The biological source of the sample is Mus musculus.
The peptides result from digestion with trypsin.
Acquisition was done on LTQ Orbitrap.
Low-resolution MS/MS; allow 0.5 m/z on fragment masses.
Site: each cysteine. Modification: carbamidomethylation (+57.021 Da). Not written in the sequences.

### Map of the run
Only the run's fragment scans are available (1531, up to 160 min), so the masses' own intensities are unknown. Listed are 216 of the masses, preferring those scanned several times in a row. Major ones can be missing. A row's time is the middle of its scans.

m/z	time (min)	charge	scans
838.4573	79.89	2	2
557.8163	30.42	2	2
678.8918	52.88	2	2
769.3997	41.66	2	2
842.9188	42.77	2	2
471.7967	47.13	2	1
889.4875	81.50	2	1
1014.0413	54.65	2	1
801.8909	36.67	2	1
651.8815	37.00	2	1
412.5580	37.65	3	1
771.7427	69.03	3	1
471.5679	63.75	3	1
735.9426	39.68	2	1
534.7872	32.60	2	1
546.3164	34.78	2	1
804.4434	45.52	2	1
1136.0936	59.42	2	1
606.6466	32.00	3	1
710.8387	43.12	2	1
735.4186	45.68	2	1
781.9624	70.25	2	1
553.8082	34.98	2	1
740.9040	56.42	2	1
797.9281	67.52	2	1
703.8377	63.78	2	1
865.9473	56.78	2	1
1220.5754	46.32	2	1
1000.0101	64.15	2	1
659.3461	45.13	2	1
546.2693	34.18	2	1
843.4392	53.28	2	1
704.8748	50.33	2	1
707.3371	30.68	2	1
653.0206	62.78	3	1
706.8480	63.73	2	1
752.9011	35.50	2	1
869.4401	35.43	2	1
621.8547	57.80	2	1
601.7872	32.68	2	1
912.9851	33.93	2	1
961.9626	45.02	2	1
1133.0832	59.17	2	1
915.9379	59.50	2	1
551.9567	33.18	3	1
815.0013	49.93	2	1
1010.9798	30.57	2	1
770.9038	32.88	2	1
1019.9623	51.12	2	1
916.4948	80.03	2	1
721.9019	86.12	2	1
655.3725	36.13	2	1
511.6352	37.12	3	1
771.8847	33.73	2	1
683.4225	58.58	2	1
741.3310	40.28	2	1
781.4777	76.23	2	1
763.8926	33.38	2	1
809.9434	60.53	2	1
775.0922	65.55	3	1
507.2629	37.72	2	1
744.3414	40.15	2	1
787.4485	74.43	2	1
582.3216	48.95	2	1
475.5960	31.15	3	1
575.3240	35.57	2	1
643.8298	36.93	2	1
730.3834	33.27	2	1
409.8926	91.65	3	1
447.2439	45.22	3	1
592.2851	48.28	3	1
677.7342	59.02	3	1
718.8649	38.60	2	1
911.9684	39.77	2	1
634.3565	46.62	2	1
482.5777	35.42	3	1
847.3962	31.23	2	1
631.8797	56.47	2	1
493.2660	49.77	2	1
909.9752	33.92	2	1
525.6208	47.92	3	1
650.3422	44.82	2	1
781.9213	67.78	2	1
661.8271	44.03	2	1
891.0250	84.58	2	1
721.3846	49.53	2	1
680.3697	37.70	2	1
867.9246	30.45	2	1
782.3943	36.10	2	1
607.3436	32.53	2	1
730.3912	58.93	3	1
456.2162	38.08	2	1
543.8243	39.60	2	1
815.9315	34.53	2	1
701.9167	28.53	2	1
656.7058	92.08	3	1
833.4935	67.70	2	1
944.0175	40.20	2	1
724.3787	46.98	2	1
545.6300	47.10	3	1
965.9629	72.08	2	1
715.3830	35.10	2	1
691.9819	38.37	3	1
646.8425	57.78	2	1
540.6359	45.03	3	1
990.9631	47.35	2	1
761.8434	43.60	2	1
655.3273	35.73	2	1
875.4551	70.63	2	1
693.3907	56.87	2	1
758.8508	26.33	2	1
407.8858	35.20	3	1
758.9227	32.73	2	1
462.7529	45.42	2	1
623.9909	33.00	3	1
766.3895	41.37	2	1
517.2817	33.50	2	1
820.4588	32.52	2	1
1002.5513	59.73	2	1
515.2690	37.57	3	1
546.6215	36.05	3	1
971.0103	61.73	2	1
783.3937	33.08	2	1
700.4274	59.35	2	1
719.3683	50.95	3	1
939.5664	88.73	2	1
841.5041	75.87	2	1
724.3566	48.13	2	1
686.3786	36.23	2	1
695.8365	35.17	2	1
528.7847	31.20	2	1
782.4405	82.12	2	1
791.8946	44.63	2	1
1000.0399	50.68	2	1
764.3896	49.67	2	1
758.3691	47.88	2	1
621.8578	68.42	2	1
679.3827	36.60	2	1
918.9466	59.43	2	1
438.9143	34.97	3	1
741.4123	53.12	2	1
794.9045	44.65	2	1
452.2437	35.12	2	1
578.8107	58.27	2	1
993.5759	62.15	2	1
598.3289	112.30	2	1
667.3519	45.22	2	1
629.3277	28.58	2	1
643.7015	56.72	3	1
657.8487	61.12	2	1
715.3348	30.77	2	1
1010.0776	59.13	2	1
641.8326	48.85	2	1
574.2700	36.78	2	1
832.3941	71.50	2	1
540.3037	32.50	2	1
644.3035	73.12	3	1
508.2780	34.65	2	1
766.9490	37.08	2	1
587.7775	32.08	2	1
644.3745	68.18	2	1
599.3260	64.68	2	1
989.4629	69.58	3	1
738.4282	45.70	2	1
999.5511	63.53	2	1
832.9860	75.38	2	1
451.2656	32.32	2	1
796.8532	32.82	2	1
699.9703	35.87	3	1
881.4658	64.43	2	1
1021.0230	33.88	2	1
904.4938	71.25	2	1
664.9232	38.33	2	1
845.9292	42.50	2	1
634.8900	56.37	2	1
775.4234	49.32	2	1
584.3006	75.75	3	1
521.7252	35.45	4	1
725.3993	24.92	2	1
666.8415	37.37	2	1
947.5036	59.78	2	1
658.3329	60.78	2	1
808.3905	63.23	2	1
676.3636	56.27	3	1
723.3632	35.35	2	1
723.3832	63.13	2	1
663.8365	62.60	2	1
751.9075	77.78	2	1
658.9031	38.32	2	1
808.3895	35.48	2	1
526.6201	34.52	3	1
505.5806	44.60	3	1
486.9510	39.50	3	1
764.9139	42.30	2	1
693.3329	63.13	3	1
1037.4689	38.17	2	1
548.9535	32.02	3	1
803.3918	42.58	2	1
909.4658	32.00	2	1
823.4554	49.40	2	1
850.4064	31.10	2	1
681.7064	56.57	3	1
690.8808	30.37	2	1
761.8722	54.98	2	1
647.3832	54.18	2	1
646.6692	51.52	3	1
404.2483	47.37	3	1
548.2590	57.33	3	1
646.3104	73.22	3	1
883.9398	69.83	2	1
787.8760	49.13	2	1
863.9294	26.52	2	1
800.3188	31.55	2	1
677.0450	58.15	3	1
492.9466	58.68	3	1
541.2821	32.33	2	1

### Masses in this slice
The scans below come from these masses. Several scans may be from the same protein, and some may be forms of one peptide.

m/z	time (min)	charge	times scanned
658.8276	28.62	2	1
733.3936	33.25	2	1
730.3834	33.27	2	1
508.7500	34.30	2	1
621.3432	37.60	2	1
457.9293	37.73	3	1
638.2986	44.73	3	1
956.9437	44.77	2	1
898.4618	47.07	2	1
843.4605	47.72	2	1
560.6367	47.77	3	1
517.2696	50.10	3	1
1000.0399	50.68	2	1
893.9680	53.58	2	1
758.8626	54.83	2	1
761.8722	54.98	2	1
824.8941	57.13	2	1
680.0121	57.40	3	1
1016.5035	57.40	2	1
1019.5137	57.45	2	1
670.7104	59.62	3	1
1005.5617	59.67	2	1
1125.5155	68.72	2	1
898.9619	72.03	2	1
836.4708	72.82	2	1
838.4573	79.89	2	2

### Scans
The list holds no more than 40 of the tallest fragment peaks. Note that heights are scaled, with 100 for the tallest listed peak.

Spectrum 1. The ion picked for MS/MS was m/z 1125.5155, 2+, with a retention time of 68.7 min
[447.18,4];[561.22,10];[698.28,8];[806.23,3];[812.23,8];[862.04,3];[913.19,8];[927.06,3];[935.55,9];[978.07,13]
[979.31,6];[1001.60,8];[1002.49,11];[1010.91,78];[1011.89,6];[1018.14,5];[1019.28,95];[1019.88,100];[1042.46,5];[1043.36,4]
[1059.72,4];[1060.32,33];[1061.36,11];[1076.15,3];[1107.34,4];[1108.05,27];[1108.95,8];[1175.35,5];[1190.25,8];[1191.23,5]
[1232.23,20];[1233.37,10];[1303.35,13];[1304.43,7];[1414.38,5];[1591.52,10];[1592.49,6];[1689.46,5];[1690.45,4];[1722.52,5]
Candidates:
#1 VIPAFMCQAGDFTNHNGTGGR [99%]
From: Peptidyl-prolyl cis-trans isomerase F, mitochondrial (Ppif, Q99KR7)
Matched peaks: 447.18 is y5, 561.22 is y6, 698.28 is y7, 812.23 is y8, 913.19 is y9, 935.55 is y17^2, 1018.14 is b9, 1019.88 is y19^2, 1042.46 is y10-H2O, 1060.32 is y10, 1061.36 is y10 iso1, 1175.35 is y11, 1190.25 is b11, 1191.23 is b11 iso1, 1232.23 is y12, 1233.37 is y12 iso1, 1303.35 is y13, 1304.43 is y13 iso1, 1414.38 is y14-NH3, 1591.52 is y15, 1592.49 is y15 iso1, 1689.46 is b15, 1690.45 is b15 iso1, 1722.52 is y16

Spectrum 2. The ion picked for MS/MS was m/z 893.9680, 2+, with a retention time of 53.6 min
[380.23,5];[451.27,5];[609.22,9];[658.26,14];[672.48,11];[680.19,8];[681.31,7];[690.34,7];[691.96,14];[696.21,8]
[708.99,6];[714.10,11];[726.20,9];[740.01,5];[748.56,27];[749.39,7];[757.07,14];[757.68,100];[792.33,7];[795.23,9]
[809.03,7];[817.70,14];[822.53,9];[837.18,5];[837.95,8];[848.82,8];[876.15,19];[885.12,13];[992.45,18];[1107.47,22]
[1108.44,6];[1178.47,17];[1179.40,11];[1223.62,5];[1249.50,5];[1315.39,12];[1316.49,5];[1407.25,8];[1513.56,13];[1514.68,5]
Candidates:
#1 LCPTHADSLNNLANIK(+6) [99%]
From: UDP-N-acetylglucosamine--peptide N-acetylglucosaminyltransferase 110 kDa subunit (Ogt, Q8CGY8)
Matched peaks: 380.23 is y3, 451.27 is y4, 609.22 is b5, 658.26 is y12^2, 680.19 is b6, 708.99 is y13^2, 748.56 is y14-H2O^2, 757.68 is y14^2, 792.33 is y7, 795.23 is b7, 817.70 is b15^2, 837.18 is y15^2, 885.12 is precursor-H2O^2, 992.45 is y9, 1107.47 is y10, 1108.44 is y10 iso1, 1178.47 is y11, 1179.40 is y11 iso1, 1223.62 is b11, 1315.39 is y12, 1316.49 is y12 iso1, 1513.56 is y14, 1514.68 is y14 iso1

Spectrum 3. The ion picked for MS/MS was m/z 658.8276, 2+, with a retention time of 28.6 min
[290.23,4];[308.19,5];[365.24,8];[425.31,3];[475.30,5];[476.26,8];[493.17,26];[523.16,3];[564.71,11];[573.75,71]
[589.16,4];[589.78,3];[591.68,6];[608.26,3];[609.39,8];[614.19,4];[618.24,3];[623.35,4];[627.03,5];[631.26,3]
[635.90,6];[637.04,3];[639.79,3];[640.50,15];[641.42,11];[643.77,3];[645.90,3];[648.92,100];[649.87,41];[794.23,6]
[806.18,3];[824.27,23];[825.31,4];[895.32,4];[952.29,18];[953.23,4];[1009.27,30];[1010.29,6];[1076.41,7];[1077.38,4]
Candidates:
#1 VAHGGTWDQPSR(+6) [99%]
From: Aldehyde dehydrogenase, dimeric NADP-preferring (Aldh3a1, P47739)
Matched peaks: 290.23 is b3-H2O, 308.19 is b3, 475.30 is y4-H2O, 493.17 is y4, 523.16 is b6, 564.71 is y10-H2O^2, 573.75 is y10^2, 608.26 is y5, 609.39 is y11^2, 794.23 is y6, 806.18 is b8-H2O, 824.27 is b8, 825.31 is b8 iso1, 895.32 is y7, 952.29 is y8 or b9, 1009.27 is y9, 1010.29 is y9 iso1

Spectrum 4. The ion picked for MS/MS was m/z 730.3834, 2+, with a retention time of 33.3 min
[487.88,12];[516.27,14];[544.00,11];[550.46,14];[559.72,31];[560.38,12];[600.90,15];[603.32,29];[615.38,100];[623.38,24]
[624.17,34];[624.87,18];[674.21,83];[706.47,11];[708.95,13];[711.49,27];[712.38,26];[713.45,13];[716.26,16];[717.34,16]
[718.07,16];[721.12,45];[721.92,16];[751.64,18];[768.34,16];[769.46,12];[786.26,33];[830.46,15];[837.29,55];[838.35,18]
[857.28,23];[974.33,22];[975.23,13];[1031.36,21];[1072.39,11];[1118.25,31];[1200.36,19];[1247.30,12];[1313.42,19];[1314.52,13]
Candidates:
#1 LVESGHYASQQIK [99%]
From: Triple functional domain protein (Trio, Q0KL02)
Matched peaks: 487.88 is y8^2, 516.27 is y4 or y9^2, 559.72 is y10^2, 603.32 is y5, 615.38 is y11-H2O^2, 624.17 is y11^2, 674.21 is y6, 721.12 is precursor-H2O^2, 786.26 is b7, 837.29 is y7, 838.35 is y7 iso1, 857.28 is b8, 974.33 is y8, 975.23 is y8 iso1, 1031.36 is y9, 1072.39 is b10, 1118.25 is y10, 1200.36 is b11, 1313.42 is b12, 1314.52 is b12 iso1

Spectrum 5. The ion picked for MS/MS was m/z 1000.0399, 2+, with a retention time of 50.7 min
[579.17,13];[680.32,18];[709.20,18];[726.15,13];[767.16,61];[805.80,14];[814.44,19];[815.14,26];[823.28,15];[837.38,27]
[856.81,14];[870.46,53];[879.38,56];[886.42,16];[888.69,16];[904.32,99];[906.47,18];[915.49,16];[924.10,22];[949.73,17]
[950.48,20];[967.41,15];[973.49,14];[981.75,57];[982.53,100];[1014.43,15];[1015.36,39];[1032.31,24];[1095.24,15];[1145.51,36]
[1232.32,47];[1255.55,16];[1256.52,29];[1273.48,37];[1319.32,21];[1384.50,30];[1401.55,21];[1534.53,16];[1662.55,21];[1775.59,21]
Candidates:
#1 LQENLQQLQHSTNQLAK(+6) [99%]
From: Syntaxin-12 (Stx12, Q9ER00)
Matched peaks: 579.17 is y5, 680.32 is y6, 709.20 is b6-NH3, 726.15 is b6, 767.16 is y7, 805.80 is y14-H2O^2, 815.14 is y14^2, 837.38 is b7-NH3, 870.46 is y15-H2O^2, 879.38 is y15^2, 904.32 is y8, 967.41 is b8, 1014.43 is y9-H2O, 1032.31 is y9, 1095.24 is b9, 1145.51 is y10, 1232.32 is b10, 1255.55 is y11-H2O, 1256.52 is y11-NH3, 1273.48 is y11, 1319.32 is b11, 1384.50 is y12-NH3, 1401.55 is y12, 1534.53 is b13, 1662.55 is b14, 1775.59 is b15

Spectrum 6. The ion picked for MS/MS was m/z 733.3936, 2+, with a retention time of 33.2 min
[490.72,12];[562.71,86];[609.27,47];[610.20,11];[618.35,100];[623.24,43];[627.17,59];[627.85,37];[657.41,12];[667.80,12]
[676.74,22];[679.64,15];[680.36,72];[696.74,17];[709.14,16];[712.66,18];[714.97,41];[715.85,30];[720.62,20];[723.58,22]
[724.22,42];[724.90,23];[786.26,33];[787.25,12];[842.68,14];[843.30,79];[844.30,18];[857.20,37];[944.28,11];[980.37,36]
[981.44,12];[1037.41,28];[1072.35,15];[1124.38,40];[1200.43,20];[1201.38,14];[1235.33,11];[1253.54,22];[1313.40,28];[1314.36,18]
Against scan 4, this peptide measures about 6.02 Da heavier. Recurring here: that scan's b7, b8, b10, b11 and b12. Moved by the same mass, divided by the ion's charge: that scan's y5 to 609.27, y6 to 680.36, y7 to 843.30, y8 to 980.37, y8^2 to 490.72.
Candidates:
#1 LVESGHYASQQIK(+6) [99%]
From: Triple functional domain protein (Trio, Q0KL02)
Matched peaks: 490.72 is y8^2, 562.71 is y10^2, 609.27 is y5, 610.20 is y5 iso1, 623.24 is b6, 627.17 is y11^2, 657.41 is b12^2, 667.80 is y12-H2O^2, 676.74 is y12^2, 680.36 is y6, 724.22 is precursor-H2O^2, 786.26 is b7, 787.25 is b7 iso1, 843.30 is y7, 844.30 is y7 iso1, 857.20 is b8, 944.28 is b9, 980.37 is y8, 981.44 is y8 iso1, 1037.41 is y9, 1072.35 is b10, 1124.38 is y10, 1200.43 is b11, 1201.38 is b11 iso1, 1253.54 is y11, 1313.40 is b12, 1314.36 is b12 iso1

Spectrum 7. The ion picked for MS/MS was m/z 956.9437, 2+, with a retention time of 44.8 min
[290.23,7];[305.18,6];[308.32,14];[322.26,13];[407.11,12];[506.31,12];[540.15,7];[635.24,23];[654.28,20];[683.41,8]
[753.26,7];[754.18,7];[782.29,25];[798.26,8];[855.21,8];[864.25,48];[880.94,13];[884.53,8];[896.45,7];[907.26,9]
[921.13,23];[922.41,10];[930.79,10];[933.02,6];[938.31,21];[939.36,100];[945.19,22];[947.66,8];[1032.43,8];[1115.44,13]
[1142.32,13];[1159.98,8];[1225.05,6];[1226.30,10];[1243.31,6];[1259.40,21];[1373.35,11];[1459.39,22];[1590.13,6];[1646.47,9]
Candidates:
#1 GQHMSEQFSQVNCLNK(+6) [99%]
From: Glutathione S-transferase theta-2 (Gstt2, Q61133)
Matched peaks: 305.18 is b3-H2O, 540.15 is y4, 654.28 is y5, 753.26 is y6, 798.26 is b7, 855.21 is y14-H2O^2, 864.25 is y14^2, 945.19 is b8, 947.66 is precursor-H2O^2, 1032.43 is b9, 1115.44 is y9, 1142.32 is b10-H2O, 1226.30 is y10-NH3, 1243.31 is y10, 1259.40 is b11, 1373.35 is b12, 1459.39 is y12, 1646.47 is b14

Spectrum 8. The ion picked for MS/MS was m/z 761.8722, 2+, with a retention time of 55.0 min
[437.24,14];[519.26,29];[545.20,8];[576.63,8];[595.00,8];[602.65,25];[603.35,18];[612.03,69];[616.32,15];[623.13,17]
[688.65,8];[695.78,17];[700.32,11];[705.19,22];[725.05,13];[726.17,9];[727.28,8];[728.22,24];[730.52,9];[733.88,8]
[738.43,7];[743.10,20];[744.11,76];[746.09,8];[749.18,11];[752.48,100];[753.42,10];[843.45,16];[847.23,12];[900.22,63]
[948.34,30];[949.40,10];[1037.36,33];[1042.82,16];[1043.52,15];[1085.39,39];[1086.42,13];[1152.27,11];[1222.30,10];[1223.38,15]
Candidates:
#1 LWADHGVQACFGR(+6) [99%]
From: Guanine nucleotide-binding protein G(i) subunit alpha-2 (Gnai2, P08752)
Matched peaks: 519.26 is y9^2, 545.20 is y4, 576.63 is y10^2, 595.00 is a5, 612.03 is y11^2, 616.32 is y5, 623.13 is b5, 705.19 is y12^2, 744.11 is y6, 752.48 is precursor-H2O^2, 843.45 is y7, 900.22 is y8, 1037.36 is y9, 1152.27 is y10, 1223.38 is y11

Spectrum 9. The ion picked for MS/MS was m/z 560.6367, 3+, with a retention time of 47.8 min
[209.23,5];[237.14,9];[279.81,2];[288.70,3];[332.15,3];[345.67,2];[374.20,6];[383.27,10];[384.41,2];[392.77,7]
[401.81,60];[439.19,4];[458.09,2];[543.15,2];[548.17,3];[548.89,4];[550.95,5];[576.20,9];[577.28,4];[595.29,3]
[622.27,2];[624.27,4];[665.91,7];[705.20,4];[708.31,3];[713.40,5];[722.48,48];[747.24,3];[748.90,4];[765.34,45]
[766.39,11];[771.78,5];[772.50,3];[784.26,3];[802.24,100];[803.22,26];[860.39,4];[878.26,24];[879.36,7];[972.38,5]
Candidates:
#1 HVLSGTLGIPEHTYR [99%]
From: Thy-1 membrane glycoprotein (Thy1, P01831)
Matched peaks: 237.14 is b2, 288.70 is y4^2, 332.15 is b3-H2O, 345.67 is b7-H2O^2, 383.27 is b8^2, 401.81 is y6^2, 439.19 is y3, 458.09 is y7^2, 543.15 is y9^2, 576.20 is y4, 595.29 is b6, 622.27 is y11^2, 665.91 is y12^2, 705.20 is y5, 708.31 is b7, 722.48 is y13^2, 765.34 is b8, 766.39 is b8 iso1, 771.78 is y14^2, 784.26 is y6-H2O, 802.24 is y6, 803.22 is y6 iso1, 860.39 is b9-H2O, 878.26 is b9, 879.36 is b9 iso1, 972.38 is y8

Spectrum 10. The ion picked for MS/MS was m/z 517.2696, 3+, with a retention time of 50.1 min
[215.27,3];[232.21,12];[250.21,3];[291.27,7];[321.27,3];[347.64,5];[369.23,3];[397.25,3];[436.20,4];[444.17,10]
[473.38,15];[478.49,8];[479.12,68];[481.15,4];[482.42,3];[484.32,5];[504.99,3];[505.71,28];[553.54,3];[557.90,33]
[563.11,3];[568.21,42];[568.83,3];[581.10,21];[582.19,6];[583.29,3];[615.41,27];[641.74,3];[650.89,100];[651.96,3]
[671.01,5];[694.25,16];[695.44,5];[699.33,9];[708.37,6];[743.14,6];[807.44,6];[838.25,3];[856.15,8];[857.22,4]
Candidates:
#1 DK(+6)ADFCIIHYAGK(+6) [99%]
From: Myosin-9 (Myh9, Q8VDD5) (or a close relative)
Matched peaks: 232.21 is y6^3, 347.64 is y6^2, 436.20 is b4, 444.17 is y4, 479.12 is y12^3, 484.32 is y8^2, 553.54 is b9^2, 557.90 is y9^2, 581.10 is y5, 582.19 is y5 iso1, 615.41 is y10^2, 650.89 is y11^2, 694.25 is y6, 695.44 is y6 iso1, 699.33 is b12^2, 743.14 is b6, 807.44 is y7, 838.25 is b7-H2O, 856.15 is b7, 857.22 is b7 iso1

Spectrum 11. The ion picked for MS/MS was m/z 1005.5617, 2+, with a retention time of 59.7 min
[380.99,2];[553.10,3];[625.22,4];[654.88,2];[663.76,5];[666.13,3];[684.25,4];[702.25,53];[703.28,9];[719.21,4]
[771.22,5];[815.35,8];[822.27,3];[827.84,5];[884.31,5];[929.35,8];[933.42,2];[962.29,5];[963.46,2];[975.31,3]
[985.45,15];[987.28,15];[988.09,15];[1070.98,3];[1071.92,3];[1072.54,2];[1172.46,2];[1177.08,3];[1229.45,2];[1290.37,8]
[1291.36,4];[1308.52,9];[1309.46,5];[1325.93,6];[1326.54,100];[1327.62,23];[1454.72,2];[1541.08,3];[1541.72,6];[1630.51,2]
Candidates:
#1 ELLLSQPGTAANIPSHVTR(+6) [99%]
From: Synaptosomal-associated protein 47 (Snap47, Q8R570)
Matched peaks: 380.99 is y3, 663.76 is y13^2, 666.13 is b6-H2O, 702.25 is y6, 703.28 is y6 iso1, 771.22 is y15^2, 815.35 is y7, 827.84 is y16^2, 884.31 is y17^2, 929.35 is y8, 1172.46 is y11, 1229.45 is y12, 1308.52 is b13, 1309.46 is b13 iso1, 1326.54 is y13, 1327.62 is y13 iso1, 1454.72 is y14, 1541.72 is y15

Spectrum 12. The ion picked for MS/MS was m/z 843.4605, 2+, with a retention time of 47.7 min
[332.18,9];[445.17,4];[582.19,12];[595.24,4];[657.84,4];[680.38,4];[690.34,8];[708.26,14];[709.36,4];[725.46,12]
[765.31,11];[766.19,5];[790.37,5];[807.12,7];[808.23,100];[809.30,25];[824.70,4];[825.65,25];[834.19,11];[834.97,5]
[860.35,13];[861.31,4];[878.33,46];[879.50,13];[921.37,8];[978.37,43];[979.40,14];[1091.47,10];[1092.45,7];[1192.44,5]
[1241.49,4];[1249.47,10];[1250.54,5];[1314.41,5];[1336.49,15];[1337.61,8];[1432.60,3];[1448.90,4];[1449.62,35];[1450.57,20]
Compared with scan 9, the neutral mass is about 6.02 Da heavier. Recurring here: scan 9's b6, b7, b8 and b9. Moved by the same mass, divided by the ion's charge: scan 9's y3 to 445.17, y4 to 582.19, y6 to 808.23, y8 to 978.37, y13^2 to 725.46.
Candidates:
#1 HVLSGTLGIPEHTYR(+6) [99%]
From: Thy-1 membrane glycoprotein (Thy1, P01831)
Matched peaks: 332.18 is b3-H2O, 445.17 is y3, 582.19 is y4, 595.24 is b6, 690.34 is b7-H2O, 708.26 is b7, 709.36 is b7 iso1, 725.46 is y13^2, 765.31 is b8, 766.19 is b8 iso1, 790.37 is y6-H2O, 808.23 is y6, 809.30 is y6 iso1, 834.19 is precursor-H2O^2, 860.35 is b9-H2O, 861.31 is b9-H2O iso1, 878.33 is b9, 879.50 is b9 iso1, 921.37 is y7, 978.37 is y8, 979.40 is y8 iso1, 1091.47 is y9, 1092.45 is y9 iso1, 1192.44 is y10, 1241.49 is b12, 1249.47 is y11, 1250.54 is y11 iso1, 1336.49 is y12, 1337.61 is y12 iso1, 1432.60 is y13-NH3, 1449.62 is y13, 1450.57 is y13 iso1

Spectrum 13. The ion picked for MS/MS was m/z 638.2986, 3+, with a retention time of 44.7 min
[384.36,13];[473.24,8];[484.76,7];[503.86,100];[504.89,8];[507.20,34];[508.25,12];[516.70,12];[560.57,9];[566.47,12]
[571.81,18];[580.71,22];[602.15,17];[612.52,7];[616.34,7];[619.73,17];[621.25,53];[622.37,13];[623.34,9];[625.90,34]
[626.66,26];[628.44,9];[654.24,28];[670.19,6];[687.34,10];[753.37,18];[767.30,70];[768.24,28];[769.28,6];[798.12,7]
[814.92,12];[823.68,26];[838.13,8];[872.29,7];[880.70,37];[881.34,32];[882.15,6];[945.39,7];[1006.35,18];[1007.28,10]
The same neutral mass as scan 7, in a different charge state and at about the same time. Recurring here: that scan's b7, b8, y5 and y6.
Candidates:
#1 GQHMSEQFSQVNCLNK(+6) [99%]
From: Glutathione S-transferase theta-2 (Gstt2, Q61133)
Matched peaks: 473.24 is b8^2, 484.76 is y8^2, 516.70 is b9^2, 571.81 is b10-H2O^2, 580.71 is b10^2, 621.25 is b11-H2O^2, 654.24 is y5, 670.19 is b6, 753.37 is y6, 767.30 is b13^2, 798.12 is b7, 814.92 is b14-H2O^2, 823.68 is b14^2, 880.70 is b15^2, 881.34 is y7, 882.15 is y7 iso1, 945.39 is b8

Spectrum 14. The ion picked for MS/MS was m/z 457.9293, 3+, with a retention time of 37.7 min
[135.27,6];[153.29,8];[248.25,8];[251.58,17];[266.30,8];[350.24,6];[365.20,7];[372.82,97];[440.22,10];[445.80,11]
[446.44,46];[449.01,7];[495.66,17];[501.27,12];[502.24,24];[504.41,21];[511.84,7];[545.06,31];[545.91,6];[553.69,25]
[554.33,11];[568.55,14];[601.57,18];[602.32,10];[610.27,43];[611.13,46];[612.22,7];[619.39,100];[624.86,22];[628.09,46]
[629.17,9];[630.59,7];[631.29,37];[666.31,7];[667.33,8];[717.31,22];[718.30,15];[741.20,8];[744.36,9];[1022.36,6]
Candidates:
#1 K(+6)TNYDIEHVIK(+6) [99%]
From: Annexin A6 (Anxa6, P14824)
Matched peaks: 153.29 is y1, 251.58 is y4^2, 266.30 is y2, 350.24 is b3, 365.20 is y3, 372.82 is y6^2, 495.66 is b8-NH3^2 or b8-H2O^2, 502.24 is y4, 504.41 is b8^2, 511.84 is y8^2, 545.06 is b9-H2O^2 or b9-NH3^2, 553.69 is b9^2, 568.55 is y9^2, 610.27 is b10^2, 619.39 is y10^2, 628.09 is b5, 629.17 is b5 iso1, 631.29 is y5, 741.20 is b6, 744.36 is y6, 1022.36 is y8

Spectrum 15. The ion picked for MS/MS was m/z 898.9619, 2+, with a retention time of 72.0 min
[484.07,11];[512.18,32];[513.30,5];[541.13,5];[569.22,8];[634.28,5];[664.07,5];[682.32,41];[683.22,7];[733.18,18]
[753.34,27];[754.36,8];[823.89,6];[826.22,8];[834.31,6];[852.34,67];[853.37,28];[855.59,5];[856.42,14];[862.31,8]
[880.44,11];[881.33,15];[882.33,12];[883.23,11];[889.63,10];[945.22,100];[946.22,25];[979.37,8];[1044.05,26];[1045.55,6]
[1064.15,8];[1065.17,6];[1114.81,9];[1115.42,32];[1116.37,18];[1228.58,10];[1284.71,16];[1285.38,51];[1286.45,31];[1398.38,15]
Candidates:
#1 GFGHIGIAVPDVYSACK(+6) [99%]
From: Lactoylglutathione lyase (Glo1, Q9CPU0)
Matched peaks: 484.07 is a5, 512.18 is b5, 513.30 is b5 iso1, 541.13 is a6, 569.22 is b6, 634.28 is y5, 682.32 is b7, 683.22 is b7 iso1, 733.18 is y6, 753.34 is b8, 754.36 is b8 iso1, 834.31 is b9-H2O, 852.34 is b9, 853.37 is b9 iso1, 889.63 is precursor-H2O^2, 945.22 is y8, 946.22 is y8 iso1, 1115.42 is y10, 1116.37 is y10 iso1, 1228.58 is y11, 1285.38 is y12, 1286.45 is y12 iso1, 1398.38 is y13

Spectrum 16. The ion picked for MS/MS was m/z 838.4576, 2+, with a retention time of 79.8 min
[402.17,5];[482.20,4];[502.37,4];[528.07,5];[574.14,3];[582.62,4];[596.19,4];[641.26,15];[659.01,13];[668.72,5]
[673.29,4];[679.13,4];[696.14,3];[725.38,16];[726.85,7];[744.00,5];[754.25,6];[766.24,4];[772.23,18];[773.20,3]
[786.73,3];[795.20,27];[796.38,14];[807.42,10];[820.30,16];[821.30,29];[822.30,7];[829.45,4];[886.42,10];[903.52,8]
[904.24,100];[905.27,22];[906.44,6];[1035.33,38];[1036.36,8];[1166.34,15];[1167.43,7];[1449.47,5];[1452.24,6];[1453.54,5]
Candidates:
#1 LILGLMMPPAHYDAK(+6) [99%]
From: Annexin A6 (Anxa6, P14824)
Matched peaks: 482.20 is a5, 641.26 is b6, 668.72 is y12^2, 725.38 is y13^2, 754.25 is b7-H2O, 772.23 is b7, 773.20 is b7 iso1, 807.42 is y7, 829.45 is precursor-H2O^2, 904.24 is y8, 905.27 is y8 iso1, 1035.33 is y9, 1036.36 is y9 iso1, 1166.34 is y10, 1167.43 is y10 iso1, 1449.47 is y13

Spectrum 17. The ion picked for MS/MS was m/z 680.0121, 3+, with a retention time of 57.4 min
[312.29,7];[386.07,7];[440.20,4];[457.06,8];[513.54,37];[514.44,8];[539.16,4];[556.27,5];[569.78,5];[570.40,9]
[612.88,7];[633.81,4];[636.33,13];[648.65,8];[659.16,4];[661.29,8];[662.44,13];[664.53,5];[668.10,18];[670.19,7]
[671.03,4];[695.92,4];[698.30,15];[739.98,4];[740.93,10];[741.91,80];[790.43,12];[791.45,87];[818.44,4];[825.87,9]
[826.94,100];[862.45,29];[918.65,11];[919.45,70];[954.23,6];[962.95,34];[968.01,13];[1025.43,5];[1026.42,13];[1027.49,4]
Candidates:
#1 ISNAAVSVNDHSALAQFCK(+6) [99%]
From: Trifunctional purine biosynthetic protein adenosine-3 (Gart, Q64737)
Matched peaks: 386.07 is b4, 440.20 is b5-NH3, 457.06 is b5, 556.27 is b6, 570.40 is y4-H2O, 633.81 is b13^2, 648.65 is y11^2, 659.16 is y5, 698.30 is y12^2, 741.91 is y13^2, 791.45 is y14^2, 826.94 is y15^2, 862.45 is y16^2, 919.45 is y17^2, 962.95 is y18^2

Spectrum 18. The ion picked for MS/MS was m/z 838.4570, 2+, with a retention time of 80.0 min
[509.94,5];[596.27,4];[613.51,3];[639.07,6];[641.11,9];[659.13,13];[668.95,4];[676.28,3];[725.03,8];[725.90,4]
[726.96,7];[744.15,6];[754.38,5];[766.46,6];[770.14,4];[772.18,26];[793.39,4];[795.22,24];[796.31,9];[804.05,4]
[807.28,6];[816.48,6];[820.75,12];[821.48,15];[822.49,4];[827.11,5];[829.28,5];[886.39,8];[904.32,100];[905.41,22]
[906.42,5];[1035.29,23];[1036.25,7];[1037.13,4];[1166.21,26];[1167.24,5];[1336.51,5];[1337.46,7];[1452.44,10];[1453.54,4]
Same precursor as scan 16 and at about the same time. Recurring here: that scan's b6, b7, y7, y8, y9 and y10.
Candidates:
#1 LILGLMMPPAHYDAK(+6) [99%]
From: Annexin A6 (Anxa6, P14824)
Matched peaks: 639.07 is y5, 641.11 is b6, 744.15 is a7, 754.38 is b7-H2O, 772.18 is b7, 807.28 is y7, 829.28 is precursor-H2O^2, 904.32 is y8, 905.41 is y8 iso1, 1035.29 is y9, 1036.25 is y9 iso1, 1166.21 is y10, 1167.24 is y10 iso1, 1336.51 is y12, 1337.46 is b12, 1452.44 is b13, 1453.54 is b13 iso1

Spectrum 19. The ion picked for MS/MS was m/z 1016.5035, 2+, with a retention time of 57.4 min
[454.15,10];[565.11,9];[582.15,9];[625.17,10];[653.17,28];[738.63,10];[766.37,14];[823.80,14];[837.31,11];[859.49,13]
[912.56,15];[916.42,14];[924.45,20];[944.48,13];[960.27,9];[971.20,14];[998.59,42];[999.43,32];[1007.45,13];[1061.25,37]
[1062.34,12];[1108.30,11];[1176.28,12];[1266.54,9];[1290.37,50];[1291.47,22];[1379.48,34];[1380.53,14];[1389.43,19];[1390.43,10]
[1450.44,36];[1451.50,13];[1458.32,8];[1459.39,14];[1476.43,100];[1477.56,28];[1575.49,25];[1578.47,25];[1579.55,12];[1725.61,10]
Relative to scan 17, this peptide measures about 6.02 Da lighter. Moved by the same mass, divided by the ion's charge: scan 17's y5 to 653.17, y13^2 to 738.63, y15^2 to 823.80, y16^2 to 859.49, y17^2 to 916.42.
Candidates:
#1 ISNAAVSVNDHSALAQFCK [99%]
From: Trifunctional purine biosynthetic protein adenosine-3 (Gart, Q64737)
Matched peaks: 565.11 is y4-NH3, 582.15 is y4, 625.17 is b7-H2O, 653.17 is y5, 738.63 is y13^2, 823.80 is y15^2, 837.31 is y7, 859.49 is y16^2, 916.42 is y17^2, 960.27 is y18^2, 971.20 is b10, 1007.45 is precursor-H2O^2, 1061.25 is y9, 1062.34 is y9 iso1, 1108.30 is b11, 1176.28 is y10, 1290.37 is y11, 1291.47 is y11 iso1, 1379.48 is b14, 1380.53 is b14 iso1, 1389.43 is y12, 1390.43 is y12 iso1, 1450.44 is b15, 1451.50 is b15 iso1, 1459.39 is y13-NH3, 1476.43 is y13, 1477.56 is y13 iso1, 1575.49 is y14, 1578.47 is b16, 1579.55 is b16 iso1, 1725.61 is b17

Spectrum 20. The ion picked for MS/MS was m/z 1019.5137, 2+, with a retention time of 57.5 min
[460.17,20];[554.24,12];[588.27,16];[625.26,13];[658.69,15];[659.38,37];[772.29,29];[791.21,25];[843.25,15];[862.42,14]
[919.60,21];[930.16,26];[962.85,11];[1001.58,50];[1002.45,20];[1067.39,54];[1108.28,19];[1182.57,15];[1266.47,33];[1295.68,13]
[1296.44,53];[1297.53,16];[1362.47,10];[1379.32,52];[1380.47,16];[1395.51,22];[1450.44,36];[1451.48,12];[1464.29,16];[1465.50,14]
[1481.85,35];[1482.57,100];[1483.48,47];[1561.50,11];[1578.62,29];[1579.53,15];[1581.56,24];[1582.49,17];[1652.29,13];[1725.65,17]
The same neutral mass as scan 17, at another charge and at about the same time. Shared peaks include scan 17's y5, y14^2, y16^2, y17^2 and y18^2.
Candidates:
#1 ISNAAVSVNDHSALAQFCK(+6) [99%]
From: Trifunctional purine biosynthetic protein adenosine-3 (Gart, Q64737)
Matched peaks: 460.17 is y3, 588.27 is y4, 625.26 is b7-H2O, 659.38 is y5, 772.29 is y6, 791.21 is y14^2, 843.25 is y7, 862.42 is y16^2, 919.60 is y17^2, 930.16 is y8, 962.85 is y18^2, 1067.39 is y9, 1108.28 is b11, 1182.57 is y10, 1266.47 is b13, 1296.44 is y11, 1297.53 is y11 iso1, 1362.47 is b14-NH3, 1379.32 is b14, 1380.47 is b14 iso1, 1395.51 is y12, 1450.44 is b15, 1451.48 is b15 iso1, 1482.57 is y13, 1483.48 is y13 iso1, 1561.50 is b16-NH3, 1578.62 is b16, 1579.53 is b16 iso1, 1581.56 is y14, 1582.49 is y14 iso1, 1725.65 is b17

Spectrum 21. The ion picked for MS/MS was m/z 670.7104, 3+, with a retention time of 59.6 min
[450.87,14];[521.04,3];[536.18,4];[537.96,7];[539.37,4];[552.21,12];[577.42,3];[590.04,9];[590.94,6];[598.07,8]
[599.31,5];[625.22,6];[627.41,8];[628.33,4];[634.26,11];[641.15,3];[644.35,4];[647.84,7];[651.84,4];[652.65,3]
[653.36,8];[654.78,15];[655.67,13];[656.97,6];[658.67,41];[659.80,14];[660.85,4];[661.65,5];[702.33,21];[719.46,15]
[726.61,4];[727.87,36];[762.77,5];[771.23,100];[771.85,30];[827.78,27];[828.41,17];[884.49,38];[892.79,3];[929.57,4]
The same neutral mass as scan 11, at another charge and at about the same time. Recurring here: scan 11's y6, y8, y15^2, y16^2 and y17^2.
Candidates:
#1 ELLLSQPGTAANIPSHVTR(+6) [90%]
From: Synaptosomal-associated protein 47 (Snap47, Q8R570)
Matched peaks: 654.78 is b13^2 or y13-H2O^2, 702.33 is y6, 727.87 is y14^2, 771.23 is y15^2, 827.78 is y16^2, 884.49 is y17^2, 929.57 is y8

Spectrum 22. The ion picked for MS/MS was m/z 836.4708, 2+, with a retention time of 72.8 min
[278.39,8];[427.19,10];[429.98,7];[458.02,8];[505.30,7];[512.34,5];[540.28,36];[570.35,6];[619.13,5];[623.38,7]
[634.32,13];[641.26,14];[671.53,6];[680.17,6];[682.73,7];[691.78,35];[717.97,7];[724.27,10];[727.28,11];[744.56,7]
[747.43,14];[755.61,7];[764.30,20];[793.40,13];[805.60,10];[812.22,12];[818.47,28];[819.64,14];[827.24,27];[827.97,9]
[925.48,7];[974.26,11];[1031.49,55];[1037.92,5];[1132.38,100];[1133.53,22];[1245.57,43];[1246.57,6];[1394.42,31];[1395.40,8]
Candidates:
#1 AFAHITGGGLLENIPR(+6) [99%]
From: Trifunctional purine biosynthetic protein adenosine-3 (Gart, Q64737)
Matched peaks: 278.39 is y2, 427.19 is b4, 505.30 is y4, 512.34 is a5, 540.28 is b5, 634.32 is y5, 641.26 is b6, 680.17 is b7-H2O, 682.73 is y13-H2O^2, 691.78 is y13^2, 727.28 is y14^2 or a8, 747.43 is y6, 812.22 is b9, 827.24 is precursor-H2O^2, 925.48 is b10, 974.26 is y9, 1031.49 is y10, 1132.38 is y11, 1133.53 is y11 iso1, 1245.57 is y12, 1246.57 is y12 iso1, 1394.42 is b14, 1395.40 is b14 iso1

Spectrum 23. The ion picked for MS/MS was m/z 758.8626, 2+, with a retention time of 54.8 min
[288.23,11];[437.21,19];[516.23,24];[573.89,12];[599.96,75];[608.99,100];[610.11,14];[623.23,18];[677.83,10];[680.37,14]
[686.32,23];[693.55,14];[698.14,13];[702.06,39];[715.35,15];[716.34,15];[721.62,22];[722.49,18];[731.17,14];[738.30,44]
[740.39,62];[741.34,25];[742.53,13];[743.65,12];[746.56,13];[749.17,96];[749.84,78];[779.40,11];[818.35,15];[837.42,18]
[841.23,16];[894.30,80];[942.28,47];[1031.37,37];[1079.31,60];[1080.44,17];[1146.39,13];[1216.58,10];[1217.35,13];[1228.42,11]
Relative to scan 8, this peptide measures about 6.02 Da lighter. Shared peaks include that scan's b5. Shifted by that mass, divided by the ion's charge: scan 8's y6 to 738.30, y7 to 837.42, y8 to 894.30, y9 to 1031.37, y9^2 to 516.23.
Candidates:
#1 LWADHGVQACFGR [99%]
From: Guanine nucleotide-binding protein G(i) subunit alpha-2 (Gnai2, P08752)
Matched peaks: 516.23 is y9^2, 573.89 is y10^2, 608.99 is y11^2, 623.23 is b5, 680.37 is b6, 702.06 is y12^2, 738.30 is y6, 749.84 is precursor-H2O^2, 779.40 is b7, 837.42 is y7, 894.30 is y8, 1031.37 is y9, 1146.39 is y10, 1217.35 is y11

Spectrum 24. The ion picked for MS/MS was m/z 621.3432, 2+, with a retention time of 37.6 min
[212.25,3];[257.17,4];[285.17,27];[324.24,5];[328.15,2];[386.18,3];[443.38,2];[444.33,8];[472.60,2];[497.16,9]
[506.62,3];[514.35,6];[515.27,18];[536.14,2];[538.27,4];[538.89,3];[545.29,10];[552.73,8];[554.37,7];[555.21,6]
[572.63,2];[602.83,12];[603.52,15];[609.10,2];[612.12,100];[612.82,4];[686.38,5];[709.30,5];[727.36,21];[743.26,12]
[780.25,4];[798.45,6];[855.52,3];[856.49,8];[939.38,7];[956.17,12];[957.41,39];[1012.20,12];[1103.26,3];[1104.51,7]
Candidates:
#1 HFTILDAPGHK(+6) [99%]
From: Eukaryotic peptide chain release factor GTP-binding subunit ERF3B (Gspt2, Q149F3) (or a close relative)
Matched peaks: 257.17 is a2, 285.17 is b2, 386.18 is b3, 444.33 is y4, 515.27 is y5, 545.29 is b10^2, 552.73 is y10^2, 612.12 is precursor-H2O^2, 709.30 is b6-H2O, 727.36 is b6, 743.26 is y7, 780.25 is b7-H2O, 798.45 is b7, 856.49 is y8, 939.38 is y9-H2O, 957.41 is y9, 1104.51 is y10

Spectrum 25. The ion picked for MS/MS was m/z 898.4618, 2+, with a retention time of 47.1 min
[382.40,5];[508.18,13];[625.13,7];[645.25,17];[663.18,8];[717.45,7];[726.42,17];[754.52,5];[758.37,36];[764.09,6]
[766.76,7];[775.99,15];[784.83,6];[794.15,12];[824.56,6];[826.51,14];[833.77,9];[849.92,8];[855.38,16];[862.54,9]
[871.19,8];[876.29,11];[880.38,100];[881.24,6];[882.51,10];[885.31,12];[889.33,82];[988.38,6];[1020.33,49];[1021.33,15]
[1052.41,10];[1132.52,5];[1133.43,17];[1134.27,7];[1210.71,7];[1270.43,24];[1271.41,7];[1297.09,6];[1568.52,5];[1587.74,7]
Candidates:
#1 EK(+6)FDHIMYTGSTAVGK(+6) [99%]
From: Aldehyde dehydrogenase, dimeric NADP-preferring (Aldh3a1, P47739)
Matched peaks: 508.18 is b4-H2O, 625.13 is y7, 645.25 is b5-H2O, 663.18 is b5, 726.42 is y8, 766.76 is y14^2, 833.77 is y15^2, 871.19 is y9-H2O, 1020.33 is y10, 1021.33 is y10 iso1, 1052.41 is b8-H2O, 1133.43 is y11, 1134.27 is y11 iso1, 1270.43 is y12, 1271.41 is y12 iso1, 1568.52 is b14-H2O

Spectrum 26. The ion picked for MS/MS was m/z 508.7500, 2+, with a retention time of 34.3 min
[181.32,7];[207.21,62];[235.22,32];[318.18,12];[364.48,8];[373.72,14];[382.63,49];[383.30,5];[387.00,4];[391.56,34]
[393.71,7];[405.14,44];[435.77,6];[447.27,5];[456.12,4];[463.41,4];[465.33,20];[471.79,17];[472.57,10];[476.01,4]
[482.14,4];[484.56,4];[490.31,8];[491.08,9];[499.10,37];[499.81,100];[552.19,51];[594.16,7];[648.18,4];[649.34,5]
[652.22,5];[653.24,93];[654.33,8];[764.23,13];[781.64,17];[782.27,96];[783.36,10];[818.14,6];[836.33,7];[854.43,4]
Candidates:
#1 SFETFSHR(+6) [99%]
From: Aldehyde dehydrogenase, dimeric NADP-preferring (Aldh3a1, P47739)
Matched peaks: 181.32 is y1, 207.21 is a2, 235.22 is b2, 318.18 is y2, 391.56 is y6^2, 405.14 is y3, 447.27 is b4-H2O, 465.33 is b4 or y7^2, 499.81 is precursor-H2O^2, 552.19 is y4, 594.16 is b5-H2O, 653.24 is y5, 654.33 is y5 iso1, 764.23 is y6-H2O, 782.27 is y6, 783.36 is y6 iso1, 836.33 is b7

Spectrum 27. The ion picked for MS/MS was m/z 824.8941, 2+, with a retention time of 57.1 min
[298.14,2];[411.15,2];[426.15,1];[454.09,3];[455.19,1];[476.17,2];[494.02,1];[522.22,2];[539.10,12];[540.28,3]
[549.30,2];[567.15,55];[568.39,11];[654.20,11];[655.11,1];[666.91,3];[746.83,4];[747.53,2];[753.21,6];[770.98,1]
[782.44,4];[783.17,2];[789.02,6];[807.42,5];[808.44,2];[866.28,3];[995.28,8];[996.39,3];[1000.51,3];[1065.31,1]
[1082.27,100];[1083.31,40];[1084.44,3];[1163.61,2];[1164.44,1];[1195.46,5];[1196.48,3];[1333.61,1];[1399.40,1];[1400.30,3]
Candidates:
#1 GVCHIPMAEPFCPK(+6) [99%]
From: S-methyl-5'-thioadenosine phosphorylase (Mtap, Q9CQ65)
Matched peaks: 454.09 is b4, 455.19 is b4 iso1, 539.10 is a5 or y4-H2O, 567.15 is b5, 654.20 is y5, 655.11 is y5 iso1, 666.91 is y11^2, 746.83 is y12^2, 866.28 is b8, 995.28 is b9, 996.39 is b9 iso1, 1082.27 is y9, 1083.31 is y9 iso1, 1195.46 is y10, 1196.48 is y10 iso1

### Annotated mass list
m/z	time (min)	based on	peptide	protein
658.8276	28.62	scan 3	VAHGGTWDQPSR(+6)	Aldh3a1
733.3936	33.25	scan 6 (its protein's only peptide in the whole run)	LVESGHYASQQIK(+6)	Trio (rests on one peptide)
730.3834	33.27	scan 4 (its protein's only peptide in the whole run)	LVESGHYASQQIK	Trio (rests on one peptide)
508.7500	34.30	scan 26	SFETFSHR(+6)	Aldh3a1
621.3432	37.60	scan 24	HFTILDAPGHK(+6)	Gspt2 (or a close relative)
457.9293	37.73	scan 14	K(+6)TNYDIEHVIK(+6)	Anxa6
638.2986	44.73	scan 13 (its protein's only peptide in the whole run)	GQHMSEQFSQVNCLNK(+6)	Gstt2 (rests on one peptide)
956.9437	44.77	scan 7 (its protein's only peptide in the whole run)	GQHMSEQFSQVNCLNK(+6)	Gstt2 (rests on one peptide)
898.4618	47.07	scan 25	EK(+6)FDHIMYTGSTAVGK(+6)	Aldh3a1
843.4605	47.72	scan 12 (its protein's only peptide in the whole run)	HVLSGTLGIPEHTYR(+6)	Thy1 (rests on one peptide)
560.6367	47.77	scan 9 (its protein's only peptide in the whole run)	HVLSGTLGIPEHTYR	Thy1 (rests on one peptide)
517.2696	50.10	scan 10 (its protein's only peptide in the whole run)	DK(+6)ADFCIIHYAGK(+6)	Myh9 (or a close relative) (rests on one peptide)
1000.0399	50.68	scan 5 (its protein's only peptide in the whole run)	LQENLQQLQHSTNQLAK(+6)	Stx12 (rests on one peptide)
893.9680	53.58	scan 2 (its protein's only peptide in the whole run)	LCPTHADSLNNLANIK(+6)	Ogt (rests on one peptide)
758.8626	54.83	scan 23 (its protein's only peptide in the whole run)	LWADHGVQACFGR	Gnai2 (rests on one peptide)
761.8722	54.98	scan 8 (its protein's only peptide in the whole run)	LWADHGVQACFGR(+6)	Gnai2 (rests on one peptide)
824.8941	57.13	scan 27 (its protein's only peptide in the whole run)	GVCHIPMAEPFCPK(+6)	Mtap (rests on one peptide)
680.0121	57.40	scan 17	ISNAAVSVNDHSALAQFCK(+6)	Gart
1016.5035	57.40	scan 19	ISNAAVSVNDHSALAQFCK	Gart
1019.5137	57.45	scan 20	ISNAAVSVNDHSALAQFCK(+6)	Gart
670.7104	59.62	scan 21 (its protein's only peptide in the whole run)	ELLLSQPGTAANIPSHVTR(+6)	Snap47 (rests on one peptide)
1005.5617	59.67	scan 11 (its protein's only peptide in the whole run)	ELLLSQPGTAANIPSHVTR(+6)	Snap47 (rests on one peptide)
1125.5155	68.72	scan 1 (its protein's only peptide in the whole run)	VIPAFMCQAGDFTNHNGTGGR	Ppif (rests on one peptide)
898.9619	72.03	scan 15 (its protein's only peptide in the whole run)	GFGHIGIAVPDVYSACK(+6)	Glo1 (rests on one peptide)
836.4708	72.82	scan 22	AFAHITGGGLLENIPR(+6)	Gart
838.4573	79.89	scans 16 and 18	LILGLMMPPAHYDAK(+6)	Anxa6

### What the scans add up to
- Scans 3, 25 and 26: 3 peptides of Aldehyde dehydrogenase, dimeric NADP-preferring (Aldh3a1, P47739). These scans cover residues 179-194, 303-314 and 418-425 of its 453 residues.
- Scans 14, 16 and 18: 2 peptides of Annexin A6 (Anxa6, P14824). These scans cover residues 428-442 and 569-579 of its 673 residues.
- Scans 17, 19, 20 and 22: 2 peptides of Trifunctional purine biosynthetic protein adenosine-3 (Gart, Q64737). These scans cover residues 45-63 and 677-692 of its 1010 residues.